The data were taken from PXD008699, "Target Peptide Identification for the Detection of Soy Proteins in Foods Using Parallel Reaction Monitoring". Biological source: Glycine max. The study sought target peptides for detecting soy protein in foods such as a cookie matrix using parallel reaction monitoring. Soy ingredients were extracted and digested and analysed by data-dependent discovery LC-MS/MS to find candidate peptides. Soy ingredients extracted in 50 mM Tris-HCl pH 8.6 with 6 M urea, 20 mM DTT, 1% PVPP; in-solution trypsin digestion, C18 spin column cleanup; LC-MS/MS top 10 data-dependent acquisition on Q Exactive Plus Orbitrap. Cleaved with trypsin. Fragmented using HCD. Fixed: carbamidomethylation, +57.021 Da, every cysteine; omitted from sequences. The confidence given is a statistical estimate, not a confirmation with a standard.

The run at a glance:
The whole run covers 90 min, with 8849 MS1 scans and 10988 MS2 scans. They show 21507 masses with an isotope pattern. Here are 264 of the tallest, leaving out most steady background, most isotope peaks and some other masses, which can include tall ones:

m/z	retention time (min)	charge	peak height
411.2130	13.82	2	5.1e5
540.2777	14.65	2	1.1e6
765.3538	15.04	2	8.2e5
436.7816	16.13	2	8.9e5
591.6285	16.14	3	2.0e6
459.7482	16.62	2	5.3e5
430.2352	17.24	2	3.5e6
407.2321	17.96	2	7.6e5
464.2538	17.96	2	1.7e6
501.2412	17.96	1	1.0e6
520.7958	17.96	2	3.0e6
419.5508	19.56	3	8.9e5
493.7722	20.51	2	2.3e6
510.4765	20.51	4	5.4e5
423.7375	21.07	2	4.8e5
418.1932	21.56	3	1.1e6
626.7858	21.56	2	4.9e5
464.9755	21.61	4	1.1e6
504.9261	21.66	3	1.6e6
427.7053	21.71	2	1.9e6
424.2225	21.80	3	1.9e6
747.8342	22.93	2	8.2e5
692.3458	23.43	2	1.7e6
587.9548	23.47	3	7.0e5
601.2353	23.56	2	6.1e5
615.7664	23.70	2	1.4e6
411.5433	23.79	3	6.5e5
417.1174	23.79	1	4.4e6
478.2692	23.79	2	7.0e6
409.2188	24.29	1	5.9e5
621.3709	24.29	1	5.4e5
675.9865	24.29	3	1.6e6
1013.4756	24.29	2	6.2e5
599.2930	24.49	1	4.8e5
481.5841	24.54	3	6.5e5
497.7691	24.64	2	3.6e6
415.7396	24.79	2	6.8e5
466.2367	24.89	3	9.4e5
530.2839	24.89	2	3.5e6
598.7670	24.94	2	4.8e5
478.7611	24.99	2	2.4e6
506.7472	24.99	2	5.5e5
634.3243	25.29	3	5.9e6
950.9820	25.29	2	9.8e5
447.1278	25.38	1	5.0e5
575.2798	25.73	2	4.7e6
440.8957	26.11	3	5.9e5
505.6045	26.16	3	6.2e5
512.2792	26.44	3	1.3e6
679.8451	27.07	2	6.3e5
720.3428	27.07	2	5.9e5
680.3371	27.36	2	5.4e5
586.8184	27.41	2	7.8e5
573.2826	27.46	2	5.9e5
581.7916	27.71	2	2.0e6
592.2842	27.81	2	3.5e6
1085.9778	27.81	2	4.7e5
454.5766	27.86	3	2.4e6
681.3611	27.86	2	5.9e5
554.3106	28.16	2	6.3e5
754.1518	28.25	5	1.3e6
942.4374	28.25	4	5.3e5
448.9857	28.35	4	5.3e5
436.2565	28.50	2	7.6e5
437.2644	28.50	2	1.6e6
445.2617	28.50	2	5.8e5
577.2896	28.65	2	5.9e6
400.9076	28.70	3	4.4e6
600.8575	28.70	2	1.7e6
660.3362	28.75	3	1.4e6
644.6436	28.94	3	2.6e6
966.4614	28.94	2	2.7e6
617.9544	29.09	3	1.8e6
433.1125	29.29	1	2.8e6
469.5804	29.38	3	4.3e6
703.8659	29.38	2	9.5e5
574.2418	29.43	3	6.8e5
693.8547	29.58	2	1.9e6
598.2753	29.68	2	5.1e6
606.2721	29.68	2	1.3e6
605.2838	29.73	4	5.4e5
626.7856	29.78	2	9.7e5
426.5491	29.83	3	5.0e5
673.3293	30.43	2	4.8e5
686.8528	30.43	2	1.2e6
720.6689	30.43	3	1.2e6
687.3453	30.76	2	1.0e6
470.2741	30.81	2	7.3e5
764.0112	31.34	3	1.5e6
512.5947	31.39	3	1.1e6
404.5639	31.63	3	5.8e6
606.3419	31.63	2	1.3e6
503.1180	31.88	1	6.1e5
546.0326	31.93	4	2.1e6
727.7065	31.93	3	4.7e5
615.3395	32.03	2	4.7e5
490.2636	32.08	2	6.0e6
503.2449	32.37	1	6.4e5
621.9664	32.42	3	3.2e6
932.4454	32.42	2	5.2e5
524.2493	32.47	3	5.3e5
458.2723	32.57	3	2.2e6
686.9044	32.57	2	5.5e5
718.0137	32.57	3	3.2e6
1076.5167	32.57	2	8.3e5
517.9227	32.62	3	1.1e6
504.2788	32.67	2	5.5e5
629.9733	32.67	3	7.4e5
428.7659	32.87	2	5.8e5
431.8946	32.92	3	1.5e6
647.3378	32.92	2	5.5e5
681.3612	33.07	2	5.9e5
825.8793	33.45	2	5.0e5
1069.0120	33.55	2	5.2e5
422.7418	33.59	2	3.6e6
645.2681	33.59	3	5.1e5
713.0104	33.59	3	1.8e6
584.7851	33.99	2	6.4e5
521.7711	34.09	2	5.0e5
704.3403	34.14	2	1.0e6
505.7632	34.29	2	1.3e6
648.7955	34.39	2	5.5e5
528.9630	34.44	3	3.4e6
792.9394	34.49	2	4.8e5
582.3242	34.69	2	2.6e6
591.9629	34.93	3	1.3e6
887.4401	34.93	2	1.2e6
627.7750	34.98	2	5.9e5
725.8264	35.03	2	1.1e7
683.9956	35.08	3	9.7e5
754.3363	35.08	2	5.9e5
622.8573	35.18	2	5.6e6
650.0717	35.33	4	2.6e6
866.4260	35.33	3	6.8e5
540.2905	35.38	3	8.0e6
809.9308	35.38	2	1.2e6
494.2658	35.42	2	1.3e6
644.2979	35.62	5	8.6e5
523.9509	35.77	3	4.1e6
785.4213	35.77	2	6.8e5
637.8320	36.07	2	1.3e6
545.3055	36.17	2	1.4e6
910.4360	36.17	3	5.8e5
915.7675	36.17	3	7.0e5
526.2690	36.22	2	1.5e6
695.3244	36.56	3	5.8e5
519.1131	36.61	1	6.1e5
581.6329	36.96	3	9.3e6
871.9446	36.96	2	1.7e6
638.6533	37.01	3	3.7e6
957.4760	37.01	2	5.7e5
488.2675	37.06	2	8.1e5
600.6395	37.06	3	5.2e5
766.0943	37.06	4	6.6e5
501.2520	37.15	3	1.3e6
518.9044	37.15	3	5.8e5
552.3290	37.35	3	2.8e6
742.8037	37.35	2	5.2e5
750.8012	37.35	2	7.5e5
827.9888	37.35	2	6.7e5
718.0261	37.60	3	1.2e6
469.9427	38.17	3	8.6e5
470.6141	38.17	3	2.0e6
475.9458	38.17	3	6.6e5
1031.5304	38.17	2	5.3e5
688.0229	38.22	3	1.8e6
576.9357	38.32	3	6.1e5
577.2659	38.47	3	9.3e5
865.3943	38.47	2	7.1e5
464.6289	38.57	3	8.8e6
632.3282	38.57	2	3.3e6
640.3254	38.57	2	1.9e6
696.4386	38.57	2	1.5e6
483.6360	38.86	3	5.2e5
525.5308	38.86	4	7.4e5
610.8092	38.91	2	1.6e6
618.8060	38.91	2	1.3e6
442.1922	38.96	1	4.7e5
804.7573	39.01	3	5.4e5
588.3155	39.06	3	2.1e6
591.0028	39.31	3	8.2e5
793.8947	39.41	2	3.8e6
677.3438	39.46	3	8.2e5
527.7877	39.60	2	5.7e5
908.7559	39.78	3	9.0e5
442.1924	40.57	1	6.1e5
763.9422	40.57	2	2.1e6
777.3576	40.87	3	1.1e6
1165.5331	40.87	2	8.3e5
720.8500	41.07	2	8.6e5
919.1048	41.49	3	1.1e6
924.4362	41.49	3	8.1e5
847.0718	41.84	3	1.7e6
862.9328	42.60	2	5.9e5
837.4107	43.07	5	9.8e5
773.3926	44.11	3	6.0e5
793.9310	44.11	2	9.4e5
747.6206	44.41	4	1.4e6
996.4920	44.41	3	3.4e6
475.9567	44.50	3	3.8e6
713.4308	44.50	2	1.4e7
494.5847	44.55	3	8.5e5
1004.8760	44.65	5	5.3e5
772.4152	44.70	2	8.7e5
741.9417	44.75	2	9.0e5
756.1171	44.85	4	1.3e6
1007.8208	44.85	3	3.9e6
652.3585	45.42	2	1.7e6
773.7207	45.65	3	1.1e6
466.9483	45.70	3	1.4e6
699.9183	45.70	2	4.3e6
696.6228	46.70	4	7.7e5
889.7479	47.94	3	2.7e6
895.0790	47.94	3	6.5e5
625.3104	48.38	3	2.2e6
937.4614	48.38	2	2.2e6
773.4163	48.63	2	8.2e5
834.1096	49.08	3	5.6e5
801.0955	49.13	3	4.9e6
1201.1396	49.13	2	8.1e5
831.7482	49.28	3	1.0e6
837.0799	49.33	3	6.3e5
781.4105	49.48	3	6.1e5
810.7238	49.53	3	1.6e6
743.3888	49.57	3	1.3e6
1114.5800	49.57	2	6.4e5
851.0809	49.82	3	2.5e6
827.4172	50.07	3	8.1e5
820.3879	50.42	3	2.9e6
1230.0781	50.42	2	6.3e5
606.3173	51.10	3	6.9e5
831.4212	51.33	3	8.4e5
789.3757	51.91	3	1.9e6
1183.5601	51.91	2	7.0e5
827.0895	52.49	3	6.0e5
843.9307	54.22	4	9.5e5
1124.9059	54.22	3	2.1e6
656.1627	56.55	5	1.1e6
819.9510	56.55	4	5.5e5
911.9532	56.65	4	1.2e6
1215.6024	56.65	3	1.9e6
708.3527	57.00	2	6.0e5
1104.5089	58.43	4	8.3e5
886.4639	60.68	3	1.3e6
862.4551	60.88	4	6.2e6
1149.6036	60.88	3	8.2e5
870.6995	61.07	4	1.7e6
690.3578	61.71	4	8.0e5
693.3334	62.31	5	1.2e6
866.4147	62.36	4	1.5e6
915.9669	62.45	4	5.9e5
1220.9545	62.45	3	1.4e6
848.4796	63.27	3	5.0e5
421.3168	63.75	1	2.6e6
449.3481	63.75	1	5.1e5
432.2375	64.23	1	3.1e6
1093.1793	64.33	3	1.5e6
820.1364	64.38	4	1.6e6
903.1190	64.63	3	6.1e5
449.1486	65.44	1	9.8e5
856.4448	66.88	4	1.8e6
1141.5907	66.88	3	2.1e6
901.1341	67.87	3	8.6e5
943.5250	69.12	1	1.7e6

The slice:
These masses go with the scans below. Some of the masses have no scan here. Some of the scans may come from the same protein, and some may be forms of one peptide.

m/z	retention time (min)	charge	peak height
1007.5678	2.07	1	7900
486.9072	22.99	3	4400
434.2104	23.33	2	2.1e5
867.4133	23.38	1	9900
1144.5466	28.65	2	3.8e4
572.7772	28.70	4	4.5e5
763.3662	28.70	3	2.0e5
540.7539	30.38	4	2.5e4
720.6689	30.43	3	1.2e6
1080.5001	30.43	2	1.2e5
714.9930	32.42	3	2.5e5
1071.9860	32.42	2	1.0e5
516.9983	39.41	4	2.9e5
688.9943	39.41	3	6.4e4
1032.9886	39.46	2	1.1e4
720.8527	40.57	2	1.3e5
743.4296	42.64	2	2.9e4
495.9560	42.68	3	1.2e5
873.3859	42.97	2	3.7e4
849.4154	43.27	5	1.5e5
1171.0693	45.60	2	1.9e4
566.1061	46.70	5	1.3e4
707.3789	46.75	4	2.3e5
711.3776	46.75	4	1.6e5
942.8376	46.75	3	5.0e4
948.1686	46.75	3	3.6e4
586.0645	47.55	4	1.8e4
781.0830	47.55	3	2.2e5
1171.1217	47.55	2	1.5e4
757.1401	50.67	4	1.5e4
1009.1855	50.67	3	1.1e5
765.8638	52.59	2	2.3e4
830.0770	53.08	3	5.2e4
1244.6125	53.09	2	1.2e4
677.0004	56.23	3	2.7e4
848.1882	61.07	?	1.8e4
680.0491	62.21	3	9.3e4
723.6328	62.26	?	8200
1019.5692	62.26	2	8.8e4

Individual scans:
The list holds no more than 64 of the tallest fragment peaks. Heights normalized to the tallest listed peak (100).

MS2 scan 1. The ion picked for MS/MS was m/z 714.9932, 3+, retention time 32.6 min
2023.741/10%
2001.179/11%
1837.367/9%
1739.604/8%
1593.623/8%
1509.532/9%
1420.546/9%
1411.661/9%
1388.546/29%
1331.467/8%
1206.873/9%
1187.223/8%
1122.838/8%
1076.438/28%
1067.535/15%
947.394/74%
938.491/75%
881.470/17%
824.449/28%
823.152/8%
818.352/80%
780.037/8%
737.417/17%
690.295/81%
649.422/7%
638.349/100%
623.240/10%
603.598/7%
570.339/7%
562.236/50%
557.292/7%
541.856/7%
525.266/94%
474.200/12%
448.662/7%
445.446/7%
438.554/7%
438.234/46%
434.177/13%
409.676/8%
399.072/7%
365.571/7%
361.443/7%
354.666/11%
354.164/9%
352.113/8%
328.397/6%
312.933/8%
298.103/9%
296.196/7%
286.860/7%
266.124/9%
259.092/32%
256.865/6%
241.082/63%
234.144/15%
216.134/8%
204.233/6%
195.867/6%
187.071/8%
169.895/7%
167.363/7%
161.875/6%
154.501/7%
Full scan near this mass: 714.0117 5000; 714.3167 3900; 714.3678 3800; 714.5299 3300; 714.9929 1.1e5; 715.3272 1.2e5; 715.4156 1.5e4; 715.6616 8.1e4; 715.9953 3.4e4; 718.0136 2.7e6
Candidate: [Gln->pyro-Glu]-QGQHQQQEEEGGSVLSGFSK
Probability: 99%
Next best: none in contention
Fragment assignments: {"internal EG": 187.071, "y2-H2O": 216.134, "y2": 234.144, "internal EE-H2O": 241.082, "internal EE": 259.092, "internal QH": 266.124, "b7++": 409.676, "b4": 434.177, "y4": 438.234, "b8++": 474.200, "y5": 525.266, "b5": 562.236, "b11-NH3++": 623.240, "y6": 638.349, "b6": 690.295, "y7": 737.417, "b7": 818.352, "y8": 824.449, "y9": 881.470, "y10": 938.491, "b8": 947.394, "y11": 1067.535, "b9": 1076.438, "b13-H2O": 1388.546}

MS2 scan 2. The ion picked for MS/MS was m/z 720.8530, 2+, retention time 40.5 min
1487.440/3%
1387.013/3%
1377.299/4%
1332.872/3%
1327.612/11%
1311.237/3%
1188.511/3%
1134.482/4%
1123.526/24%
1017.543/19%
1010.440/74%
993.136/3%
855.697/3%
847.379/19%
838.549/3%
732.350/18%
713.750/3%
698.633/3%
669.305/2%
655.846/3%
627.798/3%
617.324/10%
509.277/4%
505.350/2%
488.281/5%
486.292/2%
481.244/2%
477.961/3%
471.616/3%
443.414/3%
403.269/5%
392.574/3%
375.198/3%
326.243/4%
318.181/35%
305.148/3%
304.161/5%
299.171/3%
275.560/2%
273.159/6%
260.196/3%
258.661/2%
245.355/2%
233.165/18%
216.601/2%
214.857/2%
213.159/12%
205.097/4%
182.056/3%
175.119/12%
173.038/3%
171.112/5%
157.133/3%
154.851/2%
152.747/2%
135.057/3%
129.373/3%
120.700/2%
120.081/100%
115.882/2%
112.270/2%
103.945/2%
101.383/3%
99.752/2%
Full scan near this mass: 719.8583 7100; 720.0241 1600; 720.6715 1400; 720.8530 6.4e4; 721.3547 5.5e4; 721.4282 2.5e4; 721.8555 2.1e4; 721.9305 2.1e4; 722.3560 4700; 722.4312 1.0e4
Candidate: LGFIYDDELAER
Probability: 99%
Next best: none in contention
Fragment assignments: {"imm F": 120.081, "b2": 171.112, "y1": 175.119, "internal GF": 205.097, "y2": 304.161, "b3": 318.181, "y3": 375.198, "internal GFIY": 481.244, "y4": 488.281, "y5": 617.324, "y6": 732.350, "y7": 847.379, "y8": 1010.440, "y9": 1123.526, "y11": 1327.612}

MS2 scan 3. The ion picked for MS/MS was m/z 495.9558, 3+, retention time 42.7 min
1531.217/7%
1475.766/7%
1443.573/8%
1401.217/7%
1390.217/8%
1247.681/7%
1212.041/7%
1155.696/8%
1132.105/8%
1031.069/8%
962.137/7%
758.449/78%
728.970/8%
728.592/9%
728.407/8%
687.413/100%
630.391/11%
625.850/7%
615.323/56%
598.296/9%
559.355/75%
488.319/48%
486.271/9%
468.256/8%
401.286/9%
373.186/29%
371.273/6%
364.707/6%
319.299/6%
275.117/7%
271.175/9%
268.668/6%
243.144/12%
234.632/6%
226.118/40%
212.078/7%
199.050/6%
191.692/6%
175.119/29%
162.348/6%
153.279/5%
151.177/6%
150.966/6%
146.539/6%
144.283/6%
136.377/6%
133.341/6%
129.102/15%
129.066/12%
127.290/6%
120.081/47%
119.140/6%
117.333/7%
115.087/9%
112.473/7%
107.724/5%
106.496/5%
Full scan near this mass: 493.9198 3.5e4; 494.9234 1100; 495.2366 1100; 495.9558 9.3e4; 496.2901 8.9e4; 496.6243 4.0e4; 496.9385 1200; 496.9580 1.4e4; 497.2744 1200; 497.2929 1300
Candidate: NKPQFLAGAASLLR
Probability: 99%
Next best: none in contention
Fragment assignments: {"imm F": 120.081, "internal AG": 129.066, "y1": 175.119, "b2-NH3": 226.118, "b4++": 234.632, "b2": 243.144, "y2-NH3": 271.175, "b6++": 364.707, "internal PQF": 373.186, "y3": 401.286, "b4": 468.256, "internal PQFL": 486.271, "y4": 488.319, "y5": 559.355, "b5-NH3": 598.296, "b5": 615.323, "y6": 630.391, "y7": 687.413, "b6": 728.407, "y8": 758.449}

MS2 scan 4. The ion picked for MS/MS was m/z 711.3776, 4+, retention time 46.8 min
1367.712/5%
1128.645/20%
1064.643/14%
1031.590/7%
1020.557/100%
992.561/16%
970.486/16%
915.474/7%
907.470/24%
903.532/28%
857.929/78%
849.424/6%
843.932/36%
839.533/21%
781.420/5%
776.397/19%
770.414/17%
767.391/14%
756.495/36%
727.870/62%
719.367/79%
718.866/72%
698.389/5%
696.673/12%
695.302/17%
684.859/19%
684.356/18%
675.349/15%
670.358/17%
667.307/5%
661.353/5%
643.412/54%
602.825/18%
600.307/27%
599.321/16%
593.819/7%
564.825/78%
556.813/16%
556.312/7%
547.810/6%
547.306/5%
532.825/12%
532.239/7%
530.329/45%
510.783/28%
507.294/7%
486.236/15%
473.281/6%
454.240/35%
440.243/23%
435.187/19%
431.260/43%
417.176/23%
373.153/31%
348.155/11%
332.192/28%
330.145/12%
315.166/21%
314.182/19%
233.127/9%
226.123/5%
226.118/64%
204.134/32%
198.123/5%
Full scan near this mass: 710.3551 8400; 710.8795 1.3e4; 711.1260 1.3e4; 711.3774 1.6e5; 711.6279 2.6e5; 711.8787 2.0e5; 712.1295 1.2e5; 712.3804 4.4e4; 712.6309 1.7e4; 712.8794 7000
Candidate: TLNRN[Deamidated]GLHLPSYSPYPQM[Oxidation]IIVVQGK
Probability: 85%
Next best: TLN[Deamidated]RNGLHLPSYSPYPQM[Oxidation]IIVVQGK 10%
Fragment assignments (top candidate): {"internal PQ-CO": 198.123, "y2": 204.134, "internal PQ": 226.118, "y3-H2O": 314.182, "y3-NH3": 315.166, "internal PSY-H2O": 330.145, "y3": 332.192, "internal PSY": 348.155, "internal PQM[Oxidation]": 373.153, "y4": 431.260, "internal PSYS": 435.187, "b8++": 454.240, "internal M[Oxidation]IIV": 473.281, "internal PYPQ": 486.236, "b9++": 510.783, "y5": 530.329, "internal PSYSP": 532.239, "y10-CH4SO++": 532.825, "y10-NH3++": 556.312, "y10++": 564.825, "b11-H2O++": 593.819, "internal PQM[Oxidation]II": 599.321, "b5": 600.307, "b11++": 602.825, "y6": 643.412, "b12-H2O++": 675.349, "b12++": 684.356, "b12++ isotope": 684.859, "internal PSYSPY": 695.302, "internal PQM[Oxidation]IIV": 698.389, "b13-H2O++": 718.866, "b13-H2O++ isotope": 719.367, "b13++": 727.870, "y7": 756.495, "b14-H2O++": 767.391, "b7": 770.414, "b14++": 776.397, "y8-CH4SO": 839.533, "b15-NH3++": 849.424, "b15++": 857.929, "y8": 903.532, "b8": 907.470, "b17++": 970.486, "a9": 992.561, "b9": 1020.557, "y9": 1031.590, "y10-CH4SO": 1064.643, "y10": 1128.645, "b12": 1367.712}

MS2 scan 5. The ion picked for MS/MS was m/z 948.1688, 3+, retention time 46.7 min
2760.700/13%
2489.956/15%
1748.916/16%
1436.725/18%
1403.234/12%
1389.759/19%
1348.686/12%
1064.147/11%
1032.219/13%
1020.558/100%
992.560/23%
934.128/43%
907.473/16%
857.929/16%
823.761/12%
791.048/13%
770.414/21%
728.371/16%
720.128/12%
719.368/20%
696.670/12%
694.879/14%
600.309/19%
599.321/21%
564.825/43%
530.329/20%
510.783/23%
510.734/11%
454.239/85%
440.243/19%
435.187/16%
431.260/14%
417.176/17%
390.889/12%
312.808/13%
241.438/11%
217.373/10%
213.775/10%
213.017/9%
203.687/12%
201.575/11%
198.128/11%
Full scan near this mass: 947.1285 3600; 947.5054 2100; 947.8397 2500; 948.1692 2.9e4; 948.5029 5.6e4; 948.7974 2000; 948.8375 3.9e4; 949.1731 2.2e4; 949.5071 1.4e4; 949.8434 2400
Same neutral mass as scan 4, at another charge and at about the same time. Recurring here: scan 4's b8, b8++, b9, b9++, b15++, y4, y5 and y10++.
Candidate: TLNRN[Deamidated]GLHLPSYSPYPQM[Oxidation]IIVVQGK
Probability: 85%
Next best: TLN[Deamidated]RNGLHLPSYSPYPQM[Oxidation]IIVVQGK 5%
Fragment assignments (top candidate): {"y4": 431.260, "internal PSYS": 435.187, "b8++": 454.239, "b9++": 510.783, "y5": 530.329, "y10++": 564.825, "internal PQM[Oxidation]II": 599.321, "b5": 600.309, "y12++": 694.879, "b7": 770.414, "b15++": 857.929, "b8": 907.473, "a9": 992.560, "b9": 1020.558, "b24++": 1348.686, "b13-H2O": 1436.725}

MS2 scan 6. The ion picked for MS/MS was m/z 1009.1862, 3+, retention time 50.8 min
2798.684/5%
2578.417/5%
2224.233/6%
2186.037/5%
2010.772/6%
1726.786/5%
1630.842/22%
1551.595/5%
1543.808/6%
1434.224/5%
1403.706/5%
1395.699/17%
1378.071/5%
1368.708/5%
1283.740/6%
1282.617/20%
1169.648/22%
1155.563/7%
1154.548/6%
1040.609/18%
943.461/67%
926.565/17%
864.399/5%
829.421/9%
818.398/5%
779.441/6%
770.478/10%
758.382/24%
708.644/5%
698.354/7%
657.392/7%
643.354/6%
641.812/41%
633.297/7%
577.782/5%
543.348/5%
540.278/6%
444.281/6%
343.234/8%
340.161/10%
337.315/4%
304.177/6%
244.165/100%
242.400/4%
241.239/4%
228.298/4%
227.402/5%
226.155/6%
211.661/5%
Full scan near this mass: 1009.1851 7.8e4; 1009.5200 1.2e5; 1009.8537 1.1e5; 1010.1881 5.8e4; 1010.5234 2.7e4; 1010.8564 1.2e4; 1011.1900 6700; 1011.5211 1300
Candidate: FRLPEDANPNQISCTLENGVLNVTVPK
Probability: 99%
Next best: none in contention
Fragment assignments: {"y2-H2O": 226.155, "y2": 244.165, "b2": 304.177, "internal PNQ": 340.161, "y3": 343.234, "y4": 444.281, "internal PNQIS": 540.278, "y5": 543.348, "b10++": 577.782, "b11-NH3++": 633.297, "b11++": 641.812, "b5": 643.354, "y6": 657.392, "b12++": 698.354, "b6": 758.382, "y7": 770.478, "b7": 829.421, "y9": 926.565, "b8": 943.461, "y10": 1040.609, "b10": 1154.548, "y11": 1169.648, "b11": 1282.617, "b12": 1395.699, "y14": 1543.808, "y15": 1630.842, "b15-NH3": 1726.786}

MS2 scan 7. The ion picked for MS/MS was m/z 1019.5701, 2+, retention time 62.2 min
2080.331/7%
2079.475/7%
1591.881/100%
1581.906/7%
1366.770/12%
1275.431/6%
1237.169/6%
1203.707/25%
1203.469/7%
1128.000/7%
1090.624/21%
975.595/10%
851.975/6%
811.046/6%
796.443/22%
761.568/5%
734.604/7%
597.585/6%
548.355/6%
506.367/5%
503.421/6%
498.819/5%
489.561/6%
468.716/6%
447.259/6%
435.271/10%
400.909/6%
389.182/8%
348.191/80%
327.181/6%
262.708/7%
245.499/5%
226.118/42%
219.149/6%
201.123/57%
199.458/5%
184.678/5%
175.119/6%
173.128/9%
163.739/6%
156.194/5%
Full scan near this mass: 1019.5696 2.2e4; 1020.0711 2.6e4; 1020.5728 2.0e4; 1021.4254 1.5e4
Candidate: SLFVPQYLDSNLIIFIR
Probability: 99%
Next best: none in contention
Fragment assignments: {"a2": 173.128, "y1": 175.119, "b2": 201.123, "internal PQ": 226.118, "b3": 348.191, "internal PQY": 389.182, "y3": 435.271, "b4": 447.259, "y4": 548.355, "y13++": 796.443, "y8": 975.595, "y9": 1090.624, "y10": 1203.707, "y11": 1366.770, "y13": 1591.881}

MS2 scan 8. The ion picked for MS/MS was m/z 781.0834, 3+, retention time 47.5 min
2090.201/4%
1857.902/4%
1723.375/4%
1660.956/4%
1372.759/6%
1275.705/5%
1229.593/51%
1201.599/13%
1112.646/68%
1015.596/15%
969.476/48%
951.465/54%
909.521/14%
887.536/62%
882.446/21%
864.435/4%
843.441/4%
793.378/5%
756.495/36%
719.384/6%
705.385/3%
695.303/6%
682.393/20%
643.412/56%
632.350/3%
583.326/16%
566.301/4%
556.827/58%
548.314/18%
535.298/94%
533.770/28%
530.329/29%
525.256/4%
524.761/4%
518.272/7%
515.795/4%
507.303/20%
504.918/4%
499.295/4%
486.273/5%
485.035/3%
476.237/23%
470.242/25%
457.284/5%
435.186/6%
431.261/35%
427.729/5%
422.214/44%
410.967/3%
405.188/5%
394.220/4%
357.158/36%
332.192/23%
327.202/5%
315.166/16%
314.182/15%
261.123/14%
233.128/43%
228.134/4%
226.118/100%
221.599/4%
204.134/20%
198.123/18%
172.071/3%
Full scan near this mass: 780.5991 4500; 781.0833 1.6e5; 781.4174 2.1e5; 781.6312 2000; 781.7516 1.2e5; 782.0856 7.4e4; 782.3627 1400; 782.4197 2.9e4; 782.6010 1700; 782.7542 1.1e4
Compared with scan 4, the neutral mass is about 501.25 Da lighter. Shared peaks include scan 4's y2, y3, y4, y5, y6 and y7.
Candidate: NGLHLPSYSPYPQMIIVVQGK
Probability: 99%
Next best: none in contention
Fragment assignments: {"b2": 172.071, "internal PQ-CO": 198.123, "y2": 204.134, "internal PQ": 226.118, "internal VQ": 228.134, "internal PY-CO": 233.128, "internal PY": 261.123, "y3-H2O": 314.182, "y3-NH3": 315.166, "internal VVQ": 327.202, "y3": 332.192, "internal PQM": 357.158, "a4": 394.220, "b4-NH3": 405.188, "b4": 422.214, "y4": 431.261, "internal PSYS": 435.186, "internal MIIV": 457.284, "internal PQMI": 470.242, "b9-H2O++": 476.237, "internal QMII": 486.273, "a5": 507.303, "b5-NH3": 518.272, "b10-H2O++": 524.761, "b10-NH3++": 525.256, "y5": 530.329, "b10++": 533.770, "b5": 535.298, "y10-NH3++": 548.314, "y10++": 556.827, "internal PQMII": 583.326, "b6": 632.350, "y6": 643.412, "internal PQMIIV": 682.393, "internal PSYSPY": 695.303, "b7": 719.384, "y7": 756.495, "b14++": 793.378, "b8-H2O": 864.435, "b8": 882.446, "y8": 887.536, "b9-H2O": 951.465, "b9": 969.476, "y9": 1015.596, "y10": 1112.646, "a11": 1201.599, "b11": 1229.593, "y11": 1275.705, "y12": 1372.759}

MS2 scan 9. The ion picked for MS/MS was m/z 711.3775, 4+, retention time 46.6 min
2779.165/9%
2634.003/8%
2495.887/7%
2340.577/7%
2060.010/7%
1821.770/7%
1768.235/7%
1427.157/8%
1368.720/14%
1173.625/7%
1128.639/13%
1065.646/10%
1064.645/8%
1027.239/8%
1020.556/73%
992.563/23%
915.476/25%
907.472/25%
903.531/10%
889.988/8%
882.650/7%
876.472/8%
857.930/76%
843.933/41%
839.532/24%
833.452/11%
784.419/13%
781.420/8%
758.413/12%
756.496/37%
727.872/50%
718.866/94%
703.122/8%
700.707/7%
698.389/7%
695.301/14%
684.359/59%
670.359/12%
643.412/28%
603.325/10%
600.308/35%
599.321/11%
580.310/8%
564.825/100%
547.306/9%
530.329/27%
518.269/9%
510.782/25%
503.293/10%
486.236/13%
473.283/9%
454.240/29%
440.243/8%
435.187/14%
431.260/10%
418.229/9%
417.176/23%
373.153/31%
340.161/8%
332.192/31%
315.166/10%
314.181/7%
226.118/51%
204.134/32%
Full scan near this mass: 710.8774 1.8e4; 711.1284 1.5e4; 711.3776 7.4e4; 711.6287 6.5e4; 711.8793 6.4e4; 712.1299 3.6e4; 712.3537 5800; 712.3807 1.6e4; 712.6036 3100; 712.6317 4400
The same precursor as scan 4 and at about the same time. Shared peaks include that scan's y3, y4, y5, y6, y7, y8, y10 and y10++.
Candidate: TLNRN[Deamidated]GLHLPSYSPYPQM[Oxidation]IIVVQGK
Probability: 80%
Next best: TLN[Deamidated]RNGLHLPSYSPYPQM[Oxidation]IIVVQGK 10%
Fragment assignments (top candidate): {"y2": 204.134, "internal PQ": 226.118, "y3-H2O": 314.181, "y3-NH3": 315.166, "y3": 332.192, "internal PQM[Oxidation]": 373.153, "y4": 431.260, "internal PSYS": 435.187, "b8++": 454.240, "internal PYPQ": 486.236, "b9++": 510.782, "y5": 530.329, "y10++": 564.825, "internal PQM[Oxidation]II": 599.321, "b5": 600.308, "y6": 643.412, "b12++": 684.359, "internal PSYSPY": 695.301, "internal PQM[Oxidation]IIV": 698.389, "b13-H2O++": 718.866, "b13++": 727.872, "y7": 756.496, "y8-CH4SO": 839.532, "b15++": 857.930, "y8": 903.531, "b8": 907.472, "a9": 992.563, "b9": 1020.556, "y10-CH4SO": 1064.645, "y10-CH4SO isotope": 1065.646, "y10": 1128.639}

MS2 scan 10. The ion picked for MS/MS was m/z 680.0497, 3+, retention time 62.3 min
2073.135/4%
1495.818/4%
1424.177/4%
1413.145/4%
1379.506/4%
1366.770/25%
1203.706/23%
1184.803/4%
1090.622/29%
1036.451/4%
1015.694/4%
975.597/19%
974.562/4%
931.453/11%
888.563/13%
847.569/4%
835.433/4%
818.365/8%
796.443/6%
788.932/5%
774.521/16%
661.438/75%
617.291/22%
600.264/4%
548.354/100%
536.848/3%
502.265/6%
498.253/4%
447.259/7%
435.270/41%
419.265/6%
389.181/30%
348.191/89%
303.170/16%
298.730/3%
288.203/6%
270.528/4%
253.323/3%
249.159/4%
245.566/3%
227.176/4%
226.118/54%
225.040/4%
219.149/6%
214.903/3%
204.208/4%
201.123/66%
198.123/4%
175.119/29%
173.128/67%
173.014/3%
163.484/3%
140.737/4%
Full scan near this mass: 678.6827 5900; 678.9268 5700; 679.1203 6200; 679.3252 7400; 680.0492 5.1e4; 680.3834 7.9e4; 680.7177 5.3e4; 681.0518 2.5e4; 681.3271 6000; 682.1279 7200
Same neutral mass as scan 7, in a different charge state and at about the same time. Recurring here: that scan's y1, y3, y4, y8, y9, y10, y11 and y13++.
Candidate: SLFVPQYLDSNLIIFIR
Probability: 99%
Next best: none in contention
Fragment assignments: {"a2": 173.128, "y1": 175.119, "internal PQ-CO": 198.123, "b2": 201.123, "internal PQ": 226.118, "internal LI": 227.176, "y2": 288.203, "b3": 348.191, "internal PQY": 389.181, "a4": 419.265, "y3": 435.270, "b4": 447.259, "internal PQYL": 502.265, "y4": 548.354, "internal PQYLD": 617.291, "y5": 661.438, "y6": 774.521, "y13++": 796.443, "b7": 835.433, "y7": 888.563, "y8": 975.597, "y9": 1090.622, "y10": 1203.706, "y11": 1366.770}

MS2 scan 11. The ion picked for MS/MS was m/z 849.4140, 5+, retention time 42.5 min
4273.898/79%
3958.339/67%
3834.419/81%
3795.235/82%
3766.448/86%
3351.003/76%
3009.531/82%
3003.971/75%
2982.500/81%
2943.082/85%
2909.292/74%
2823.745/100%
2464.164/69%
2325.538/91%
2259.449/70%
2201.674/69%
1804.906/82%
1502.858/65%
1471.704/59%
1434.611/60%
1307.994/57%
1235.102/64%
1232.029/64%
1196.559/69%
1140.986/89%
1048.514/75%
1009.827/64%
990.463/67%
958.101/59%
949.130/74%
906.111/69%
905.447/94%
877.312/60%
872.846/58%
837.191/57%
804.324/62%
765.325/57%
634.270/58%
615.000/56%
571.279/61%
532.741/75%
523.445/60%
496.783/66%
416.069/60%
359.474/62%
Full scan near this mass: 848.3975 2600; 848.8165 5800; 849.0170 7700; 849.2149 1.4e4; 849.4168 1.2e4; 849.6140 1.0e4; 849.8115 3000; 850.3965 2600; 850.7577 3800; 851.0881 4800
Candidate: no peptide assigned

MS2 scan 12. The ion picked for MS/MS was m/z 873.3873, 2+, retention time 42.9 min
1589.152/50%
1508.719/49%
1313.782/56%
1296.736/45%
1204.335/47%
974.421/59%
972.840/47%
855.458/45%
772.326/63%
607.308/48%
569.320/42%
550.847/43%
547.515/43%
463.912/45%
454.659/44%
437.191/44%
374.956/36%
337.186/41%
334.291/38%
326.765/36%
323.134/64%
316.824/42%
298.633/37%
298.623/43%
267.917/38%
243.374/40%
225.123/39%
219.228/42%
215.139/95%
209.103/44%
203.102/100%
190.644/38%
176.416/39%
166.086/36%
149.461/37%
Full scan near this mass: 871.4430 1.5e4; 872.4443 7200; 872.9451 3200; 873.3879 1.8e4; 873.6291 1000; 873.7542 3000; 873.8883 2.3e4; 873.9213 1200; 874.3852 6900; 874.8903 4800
Candidate: ELDGPIM[Oxidation]FVDDSHAPS
Probability: 60%
Next best: another sequence or form 40%
Fragment assignments: {"y2": 203.102, "a2": 215.139, "b2-H2O": 225.123, "b6-H2O": 607.308, "b14++": 772.326, "y9": 974.421}

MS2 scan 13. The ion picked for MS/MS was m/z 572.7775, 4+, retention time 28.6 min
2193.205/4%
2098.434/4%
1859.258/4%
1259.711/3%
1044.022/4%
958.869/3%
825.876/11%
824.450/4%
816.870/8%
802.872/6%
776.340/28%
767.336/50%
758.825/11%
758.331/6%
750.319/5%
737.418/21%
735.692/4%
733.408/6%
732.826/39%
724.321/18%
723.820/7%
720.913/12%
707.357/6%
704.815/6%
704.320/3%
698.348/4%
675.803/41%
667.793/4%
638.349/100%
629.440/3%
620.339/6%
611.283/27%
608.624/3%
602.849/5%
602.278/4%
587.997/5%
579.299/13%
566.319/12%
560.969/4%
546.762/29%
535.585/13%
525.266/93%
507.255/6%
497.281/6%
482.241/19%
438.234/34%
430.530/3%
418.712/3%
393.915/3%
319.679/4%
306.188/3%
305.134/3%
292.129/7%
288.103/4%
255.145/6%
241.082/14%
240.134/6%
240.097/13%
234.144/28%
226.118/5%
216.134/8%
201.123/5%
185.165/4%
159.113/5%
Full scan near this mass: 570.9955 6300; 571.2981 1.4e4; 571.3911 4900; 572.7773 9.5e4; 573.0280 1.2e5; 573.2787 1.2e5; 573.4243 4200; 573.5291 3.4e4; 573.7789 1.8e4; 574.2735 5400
Against scan 1, this peptide measures about 145.12 Da heavier. The peaks in common include scan 1's y2, y4, y5, y6, y7 and y8. Shifted by that mass, divided by the ion's charge: that scan's b4 to 579.299 (b5 here), b5 to 707.357 (b6 here), b7++ to 482.241 (b8++ here), b8++ to 546.762 (b9++ here).
Candidate: KQGQHQQQEEEGGSVLSGFSK
Probability: 99%
Next best: none in contention
Fragment assignments: {"internal LS": 201.123, "y2-H2O": 216.134, "y2": 234.144, "b2-NH3": 240.134, "internal SGF": 292.129, "y6++": 319.679, "y4": 438.234, "b8++": 482.241, "y5-H2O": 507.255, "y5": 525.266, "b9++": 546.762, "b5": 579.299, "b10-H2O++": 602.278, "b10++": 611.283, "y6-H2O": 620.339, "y6": 638.349, "b11++": 675.803, "b12++": 704.320, "b12++ isotope": 704.815, "b6": 707.357, "b13-H2O++": 723.820, "b13++": 732.826, "y7": 737.418, "b14-H2O++": 767.336, "b14++": 776.340, "b15-H2O++": 816.870, "y8": 824.450, "b15++": 825.876}

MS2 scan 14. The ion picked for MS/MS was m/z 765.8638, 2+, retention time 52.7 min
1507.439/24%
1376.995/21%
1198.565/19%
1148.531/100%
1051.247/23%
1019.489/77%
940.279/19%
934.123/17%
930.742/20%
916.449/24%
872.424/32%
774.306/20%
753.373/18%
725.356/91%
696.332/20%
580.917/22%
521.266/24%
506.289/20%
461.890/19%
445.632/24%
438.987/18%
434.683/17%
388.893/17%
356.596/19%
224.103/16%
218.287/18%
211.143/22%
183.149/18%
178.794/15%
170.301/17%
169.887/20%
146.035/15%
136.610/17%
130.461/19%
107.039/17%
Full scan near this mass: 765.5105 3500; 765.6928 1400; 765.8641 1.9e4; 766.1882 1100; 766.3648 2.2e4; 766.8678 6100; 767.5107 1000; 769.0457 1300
Candidate: DGPLEFFGFSTSAR
Probability: 90%
Next best: none in contention
Fragment assignments: {"y5": 521.266, "y7": 725.356, "y8": 872.424, "y9": 1019.489, "y10": 1148.531}

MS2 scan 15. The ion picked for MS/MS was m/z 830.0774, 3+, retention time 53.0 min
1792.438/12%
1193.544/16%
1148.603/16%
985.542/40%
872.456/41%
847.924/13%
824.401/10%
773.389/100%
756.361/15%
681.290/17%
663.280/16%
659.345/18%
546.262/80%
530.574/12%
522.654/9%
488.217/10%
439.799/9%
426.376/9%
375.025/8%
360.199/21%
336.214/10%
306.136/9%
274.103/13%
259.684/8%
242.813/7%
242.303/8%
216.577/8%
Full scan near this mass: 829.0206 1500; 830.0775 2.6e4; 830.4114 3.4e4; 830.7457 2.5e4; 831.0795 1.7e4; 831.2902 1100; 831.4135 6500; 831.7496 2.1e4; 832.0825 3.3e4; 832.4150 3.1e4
Candidate: TGDLYMIPSGSAFYLVNIGEGQR
Probability: 99%
Next best: none in contention
Fragment assignments: {"b3": 274.103, "y3": 360.199, "y5": 546.262, "y6": 659.345, "b6-H2O": 663.280, "b6": 681.290, "y7-NH3": 756.361, "y7": 773.389, "p-NH3+++": 824.401, "y16++": 847.924, "y8": 872.456, "y9": 985.542, "y10": 1148.603, "b12": 1193.544}

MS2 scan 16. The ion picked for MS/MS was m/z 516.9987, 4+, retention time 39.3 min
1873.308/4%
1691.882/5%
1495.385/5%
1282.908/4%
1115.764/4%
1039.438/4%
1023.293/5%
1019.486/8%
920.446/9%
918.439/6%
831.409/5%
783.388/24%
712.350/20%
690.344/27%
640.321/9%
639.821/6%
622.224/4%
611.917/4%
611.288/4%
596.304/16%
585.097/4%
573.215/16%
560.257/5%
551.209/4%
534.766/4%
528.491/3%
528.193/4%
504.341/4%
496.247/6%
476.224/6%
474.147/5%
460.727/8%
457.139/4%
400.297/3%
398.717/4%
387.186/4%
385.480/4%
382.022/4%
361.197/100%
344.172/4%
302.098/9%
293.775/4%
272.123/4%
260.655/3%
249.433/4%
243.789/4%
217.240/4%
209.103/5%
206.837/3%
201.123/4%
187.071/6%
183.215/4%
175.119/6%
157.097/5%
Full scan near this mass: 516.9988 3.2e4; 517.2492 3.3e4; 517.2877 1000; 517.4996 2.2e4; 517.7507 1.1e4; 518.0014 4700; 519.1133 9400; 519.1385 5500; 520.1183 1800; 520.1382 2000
Candidate: VGDADDITSSLAHAHVDWR
Probability: 99%
Next best: none in contention
Fragment assignments: {"b2": 157.097, "y1": 175.119, "internal DA": 187.071, "internal SL": 201.123, "internal AH": 209.103, "b3": 272.123, "internal DAD": 302.098, "y2-NH3": 344.172, "y2": 361.197, "y7++": 460.727, "y3": 476.224, "y8++": 496.247, "b6": 573.215, "y10++": 596.304, "y11++": 639.821, "y11++ isotope": 640.321, "y12++": 690.344, "y5": 712.350, "y6": 783.388, "y7": 920.446}

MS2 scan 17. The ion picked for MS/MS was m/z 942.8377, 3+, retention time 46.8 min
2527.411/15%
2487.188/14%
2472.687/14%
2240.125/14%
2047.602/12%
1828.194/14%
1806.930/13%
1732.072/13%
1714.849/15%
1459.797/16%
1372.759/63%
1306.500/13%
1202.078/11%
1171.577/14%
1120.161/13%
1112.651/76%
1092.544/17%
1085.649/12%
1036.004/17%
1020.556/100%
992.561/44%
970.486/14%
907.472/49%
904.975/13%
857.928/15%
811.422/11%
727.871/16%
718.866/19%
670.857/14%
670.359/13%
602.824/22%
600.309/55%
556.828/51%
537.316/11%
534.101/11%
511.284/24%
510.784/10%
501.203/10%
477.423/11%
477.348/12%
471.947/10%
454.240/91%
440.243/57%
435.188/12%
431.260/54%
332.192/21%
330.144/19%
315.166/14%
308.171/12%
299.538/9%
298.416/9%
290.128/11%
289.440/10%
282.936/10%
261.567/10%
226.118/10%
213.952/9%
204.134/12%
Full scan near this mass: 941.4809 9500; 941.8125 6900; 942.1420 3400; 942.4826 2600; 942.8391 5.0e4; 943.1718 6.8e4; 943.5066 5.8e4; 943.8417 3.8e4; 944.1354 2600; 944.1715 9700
Compared with scan 4, this peptide measures about 15.99 Da lighter. Recurring here: that scan's b9++, b11++, b13++, b15++, b17++, y2, y3 and y4. Moved by the same mass, divided by the ion's charge: scan 4's y10 to 1112.651, y10++ to 556.828.
Candidate: TLNRN[Deamidated]GLHLPSYSPYPQMIIVVQGK
Probability: 95%
Next best: none in contention
Fragment assignments: {"y2": 204.134, "internal PQ": 226.118, "internal GLH": 308.171, "y3-NH3": 315.166, "y3": 332.192, "y4": 431.260, "internal PSYS": 435.188, "b8++": 454.240, "b9++": 510.784, "y10++": 556.828, "b5": 600.309, "b11++": 602.824, "b13-H2O++": 718.866, "b13++": 727.871, "b15++": 857.928, "b8": 907.472, "b17++": 970.486, "a9": 992.561, "b9": 1020.556, "b18++": 1036.004, "b19++": 1092.544, "y10": 1112.651, "y12": 1372.759, "y13": 1459.797, "b15": 1714.849, "y16": 1806.930}

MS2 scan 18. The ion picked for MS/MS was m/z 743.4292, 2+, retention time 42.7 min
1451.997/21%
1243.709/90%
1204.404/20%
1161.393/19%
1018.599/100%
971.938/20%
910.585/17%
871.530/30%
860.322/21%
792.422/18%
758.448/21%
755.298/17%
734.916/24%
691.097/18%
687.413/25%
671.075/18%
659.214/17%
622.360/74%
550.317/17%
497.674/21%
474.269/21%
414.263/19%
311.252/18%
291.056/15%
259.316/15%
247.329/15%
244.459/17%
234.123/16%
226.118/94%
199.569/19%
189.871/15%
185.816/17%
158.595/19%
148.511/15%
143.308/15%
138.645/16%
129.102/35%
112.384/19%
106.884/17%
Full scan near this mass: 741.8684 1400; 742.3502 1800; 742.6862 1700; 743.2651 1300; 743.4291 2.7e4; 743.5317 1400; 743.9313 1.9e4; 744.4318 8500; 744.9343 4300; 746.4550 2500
Candidate: NKPQFLAGAASLLR
Probability: 90%
Next best: none in contention
Fragment assignments: {"b2-NH3": 226.118, "y12++": 622.360, "y7": 687.413, "p-NH3++": 734.916, "y8": 758.448, "y9": 871.530, "y10": 1018.599, "y12": 1243.709}

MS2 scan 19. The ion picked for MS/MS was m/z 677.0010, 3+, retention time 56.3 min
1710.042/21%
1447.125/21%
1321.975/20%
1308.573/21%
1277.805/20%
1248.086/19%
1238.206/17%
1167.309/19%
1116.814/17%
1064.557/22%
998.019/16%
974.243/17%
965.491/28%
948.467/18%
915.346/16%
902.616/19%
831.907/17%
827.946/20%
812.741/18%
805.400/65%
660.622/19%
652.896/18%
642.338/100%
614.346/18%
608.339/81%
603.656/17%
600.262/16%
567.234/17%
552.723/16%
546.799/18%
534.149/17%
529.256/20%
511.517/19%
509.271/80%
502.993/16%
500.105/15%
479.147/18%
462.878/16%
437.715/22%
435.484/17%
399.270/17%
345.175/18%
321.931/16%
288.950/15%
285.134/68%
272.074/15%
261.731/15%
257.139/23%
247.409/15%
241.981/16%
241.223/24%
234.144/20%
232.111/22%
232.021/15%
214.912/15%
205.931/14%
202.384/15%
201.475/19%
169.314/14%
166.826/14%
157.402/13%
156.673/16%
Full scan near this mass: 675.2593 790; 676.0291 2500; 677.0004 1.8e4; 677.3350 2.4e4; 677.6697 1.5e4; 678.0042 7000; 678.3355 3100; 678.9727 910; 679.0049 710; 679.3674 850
Candidate: HFPFIYCVEDLVFQSK
Probability: 99%
Next best: none in contention
Fragment assignments: {"y2": 234.144, "a2": 257.139, "b2": 285.134, "y3-NH3": 345.175, "y4": 509.271, "b4": 529.256, "y5": 608.339, "a5": 614.346, "b5": 642.338, "b6": 805.400, "y8-NH3": 948.467, "y8": 965.491, "y9": 1064.557, "b10": 1308.573}

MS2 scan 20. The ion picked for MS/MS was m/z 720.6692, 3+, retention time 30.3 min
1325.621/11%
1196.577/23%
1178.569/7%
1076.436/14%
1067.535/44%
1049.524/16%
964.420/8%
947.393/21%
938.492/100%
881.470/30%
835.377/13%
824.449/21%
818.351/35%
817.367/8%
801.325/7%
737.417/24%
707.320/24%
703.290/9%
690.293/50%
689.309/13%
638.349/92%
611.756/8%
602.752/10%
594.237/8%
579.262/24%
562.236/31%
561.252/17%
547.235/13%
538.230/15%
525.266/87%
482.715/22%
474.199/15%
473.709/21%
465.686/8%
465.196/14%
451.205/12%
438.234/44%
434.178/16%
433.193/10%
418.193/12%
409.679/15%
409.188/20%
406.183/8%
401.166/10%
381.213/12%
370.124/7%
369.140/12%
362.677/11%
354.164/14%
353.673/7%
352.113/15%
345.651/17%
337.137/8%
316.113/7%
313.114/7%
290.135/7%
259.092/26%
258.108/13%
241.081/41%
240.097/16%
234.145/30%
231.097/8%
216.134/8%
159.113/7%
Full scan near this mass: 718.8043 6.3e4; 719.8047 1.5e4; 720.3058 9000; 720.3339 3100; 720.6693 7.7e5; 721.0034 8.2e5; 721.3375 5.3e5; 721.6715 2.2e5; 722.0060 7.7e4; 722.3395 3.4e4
Relative to scan 1, the neutral mass is about 17.03 Da heavier. Shared peaks include scan 1's y4, y5, y6, y7, y8, y9, y10 and y11. Moved by the same mass, divided by the ion's charge: scan 1's b4 to 451.205, b5 to 579.262, b6 to 707.320, b7 to 835.377, b7++ to 418.193.
Candidate: QGQHQQQEEEGGSVLSGFSK
Probability: 99%
Next best: none in contention
Fragment assignments: {"y2-H2O": 216.134, "internal EE-CO": 231.097, "y2": 234.145, "internal QE-H2O": 240.097, "internal EE-H2O": 241.081, "internal QE": 258.108, "internal EE": 259.092, "b5++": 290.135, "internal EEG": 316.113, "b6-NH3++": 345.651, "b6++": 354.164, "y3": 381.213, "b7-H2O++": 409.188, "b7-NH3++": 409.679, "b7++": 418.193, "b4-H2O": 433.193, "b4-NH3": 434.178, "y4": 438.234, "b4": 451.205, "b8-H2O++": 473.709, "b8-NH3++": 474.199, "b8++": 482.715, "y5": 525.266, "b9-H2O++": 538.230, "b9++": 547.235, "b5-H2O": 561.252, "b5-NH3": 562.236, "b5": 579.262, "b10-H2O++": 602.752, "b10++": 611.756, "y6": 638.349, "b6-H2O": 689.309, "b6-NH3": 690.293, "b13-H2O++": 703.290, "b6": 707.320, "y7": 737.417, "b7-H2O": 817.367, "b7-NH3": 818.351, "y8": 824.449, "b7": 835.377, "y9": 881.470, "y10": 938.492, "b8-NH3": 947.393, "b8": 964.420, "y11-H2O": 1049.524, "y11": 1067.535, "b9-NH3": 1076.436, "y12-H2O": 1178.569, "y12": 1196.577, "y13": 1325.621}

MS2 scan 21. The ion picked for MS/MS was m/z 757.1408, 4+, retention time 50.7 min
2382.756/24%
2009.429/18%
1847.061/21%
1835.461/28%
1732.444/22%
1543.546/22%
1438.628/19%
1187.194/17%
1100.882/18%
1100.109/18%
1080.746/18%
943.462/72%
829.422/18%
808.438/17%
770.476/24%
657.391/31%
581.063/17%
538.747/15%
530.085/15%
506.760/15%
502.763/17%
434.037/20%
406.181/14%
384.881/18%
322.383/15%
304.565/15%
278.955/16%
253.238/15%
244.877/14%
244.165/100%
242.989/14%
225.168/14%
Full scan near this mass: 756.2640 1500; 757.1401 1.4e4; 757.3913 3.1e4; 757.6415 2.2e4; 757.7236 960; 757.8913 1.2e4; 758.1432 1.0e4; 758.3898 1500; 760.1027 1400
Same neutral mass as scan 6, in a different charge state and at about the same time. Recurring here: scan 6's b7, b8, y2, y6 and y7.
Candidate: FRLPEDANPNQISCTLENGVLNVTVPK
Probability: 60%
Next best: another sequence or form 40%
Fragment assignments: {"y2": 244.165, "y6": 657.391, "y7": 770.476, "b7": 829.422, "b8": 943.462}

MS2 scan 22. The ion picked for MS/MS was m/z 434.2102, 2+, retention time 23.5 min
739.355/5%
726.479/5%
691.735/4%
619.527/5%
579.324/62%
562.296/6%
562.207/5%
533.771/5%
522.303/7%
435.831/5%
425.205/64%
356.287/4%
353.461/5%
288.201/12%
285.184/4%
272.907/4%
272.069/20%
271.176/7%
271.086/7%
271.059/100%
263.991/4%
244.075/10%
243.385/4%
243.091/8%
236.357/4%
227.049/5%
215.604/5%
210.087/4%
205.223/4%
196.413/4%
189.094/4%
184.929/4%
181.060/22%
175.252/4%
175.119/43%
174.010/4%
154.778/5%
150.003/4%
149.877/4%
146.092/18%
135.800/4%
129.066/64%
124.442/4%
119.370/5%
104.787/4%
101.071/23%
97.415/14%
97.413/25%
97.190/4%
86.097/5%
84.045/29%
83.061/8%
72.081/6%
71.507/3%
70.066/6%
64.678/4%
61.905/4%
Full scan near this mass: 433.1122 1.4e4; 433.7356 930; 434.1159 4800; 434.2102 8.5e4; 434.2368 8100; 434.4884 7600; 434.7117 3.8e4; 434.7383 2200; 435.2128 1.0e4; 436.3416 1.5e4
Candidate: QCGSFLR
Probability: 99%
Next best: none in contention
Fragment assignments: {"imm Q-NH3": 84.045, "imm L/I": 86.097, "a1": 101.071, "y1": 175.119, "b2-H2O": 271.086, "y2-NH3": 271.176, "b2-NH3": 272.069, "y2": 288.201, "p-H2O++": 425.205, "y4": 522.303, "b5-H2O": 562.207, "y5-NH3": 562.296, "y5": 579.324, "y6": 739.355}

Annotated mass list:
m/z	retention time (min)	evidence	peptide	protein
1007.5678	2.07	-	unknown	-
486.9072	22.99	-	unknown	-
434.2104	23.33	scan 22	QCGSFLR	PM31
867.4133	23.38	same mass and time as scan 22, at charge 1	QCGSFLR	PM31
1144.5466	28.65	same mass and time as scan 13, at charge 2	KQGQHQQQEEEGGSVLSGFSK	Cupin type-1 domain-containing protein (A0A0R0GMV1)
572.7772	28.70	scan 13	KQGQHQQQEEEGGSVLSGFSK	Cupin type-1 domain-containing protein (A0A0R0GMV1)
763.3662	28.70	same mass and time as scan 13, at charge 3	KQGQHQQQEEEGGSVLSGFSK	Cupin type-1 domain-containing protein (A0A0R0GMV1)
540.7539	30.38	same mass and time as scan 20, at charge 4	QGQHQQQEEEGGSVLSGFSK	Cupin type-1 domain-containing protein (A0A0R0GMV1)
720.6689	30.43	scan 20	QGQHQQQEEEGGSVLSGFSK	Cupin type-1 domain-containing protein (A0A0R0GMV1)
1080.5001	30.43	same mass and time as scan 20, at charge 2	QGQHQQQEEEGGSVLSGFSK	Cupin type-1 domain-containing protein (A0A0R0GMV1)
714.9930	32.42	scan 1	[Gln->pyro-Glu]-QGQHQQQEEEGGSVLSGFSK	Cupin type-1 domain-containing protein (A0A0R0GMV1)
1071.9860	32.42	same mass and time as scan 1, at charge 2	[Gln->pyro-Glu]-QGQHQQQEEEGGSVLSGFSK	Cupin type-1 domain-containing protein (A0A0R0GMV1)
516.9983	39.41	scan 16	VGDADDITSSLAHAHVDWR	PM31
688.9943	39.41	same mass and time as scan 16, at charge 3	VGDADDITSSLAHAHVDWR	PM31
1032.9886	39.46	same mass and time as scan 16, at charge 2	VGDADDITSSLAHAHVDWR	PM31
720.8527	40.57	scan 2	LGFIYDDELAER	Allergen Gly m Bd 28K (Q9AVK8)
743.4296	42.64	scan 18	NKPQFLAGAASLLR	Allergen Gly m Bd 28K (Q9AVK8)
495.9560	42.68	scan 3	NKPQFLAGAASLLR	Allergen Gly m Bd 28K (Q9AVK8)
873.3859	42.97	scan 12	ELDGPIM[Oxidation]FVDDSHAPS (uncertain)	Allergen Gly m Bd 28K (Q9AVK8), if the peptide is right
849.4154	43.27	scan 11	unknown	-
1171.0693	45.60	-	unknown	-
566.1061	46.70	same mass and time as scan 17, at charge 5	TLNRN[Deamidated]GLHLPSYSPYPQMIIVVQGK	Cupin type-1 domain-containing protein (A0A0R0GMV1)
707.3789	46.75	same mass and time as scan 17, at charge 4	TLNRN[Deamidated]GLHLPSYSPYPQMIIVVQGK	Cupin type-1 domain-containing protein (A0A0R0GMV1)
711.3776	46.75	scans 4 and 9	TLNRN[Deamidated]GLHLPSYSPYPQM[Oxidation]IIVVQGK (site uncertain)	Cupin type-1 domain-containing protein (A0A0R0GMV1)
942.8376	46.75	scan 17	TLNRN[Deamidated]GLHLPSYSPYPQMIIVVQGK	Cupin type-1 domain-containing protein (A0A0R0GMV1)
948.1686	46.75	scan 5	TLNRN[Deamidated]GLHLPSYSPYPQM[Oxidation]IIVVQGK (site uncertain)	Cupin type-1 domain-containing protein (A0A0R0GMV1)
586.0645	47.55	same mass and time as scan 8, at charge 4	NGLHLPSYSPYPQMIIVVQGK	Cupin type-1 domain-containing protein (A0A0R0GMV1)
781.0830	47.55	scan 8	NGLHLPSYSPYPQMIIVVQGK	Cupin type-1 domain-containing protein (A0A0R0GMV1)
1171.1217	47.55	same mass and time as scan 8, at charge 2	NGLHLPSYSPYPQMIIVVQGK	Cupin type-1 domain-containing protein (A0A0R0GMV1)
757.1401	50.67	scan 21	FRLPEDANPNQISCTLENGVLNVTVPK (uncertain)	PM31, if the peptide is right
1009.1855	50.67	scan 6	FRLPEDANPNQISCTLENGVLNVTVPK	PM31
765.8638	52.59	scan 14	DGPLEFFGFSTSAR	Allergen Gly m Bd 28K (Q9AVK8)
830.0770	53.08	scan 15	TGDLYMIPSGSAFYLVNIGEGQR	Allergen Gly m Bd 28K (Q9AVK8)
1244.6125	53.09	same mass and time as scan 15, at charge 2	TGDLYMIPSGSAFYLVNIGEGQR	Allergen Gly m Bd 28K (Q9AVK8)
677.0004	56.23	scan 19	HFPFIYCVEDLVFQSK	Gamma-interferon-inducible lysosomal thiol reductase (C6TCF1)
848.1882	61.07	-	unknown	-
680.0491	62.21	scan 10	SLFVPQYLDSNLIIFIR	Allergen Gly m Bd 28K (Q9AVK8)
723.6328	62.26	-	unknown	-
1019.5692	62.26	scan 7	SLFVPQYLDSNLIIFIR	Allergen Gly m Bd 28K (Q9AVK8)

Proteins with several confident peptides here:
- Scans 1, 4, 5, 8, 9, 13, 17 and 20: 4 peptides of Cupin type-1 domain-containing protein (GLYMA_13G123500, A0A0R0GMV1). These scans cover residues 75-99 and 214-234 of its 489 residues.
- Scans 2, 3, 7, 10, 14, 15 and 18: 5 peptides of Allergen Gly m Bd 28K (Q9AVK8). These scans cover residues 82-98, 104-115, 119-141, 382-395 and 397-410 of its 476 residues. Scan 12 may belong here too.
- Scans 6, 16 and 22: 3 peptides of Seed maturation protein PM31 (PM31, Q9XET1). These scans cover residues 32-50, 103-109 and 111-137 of its 153 residues. Scan 21 may belong here too.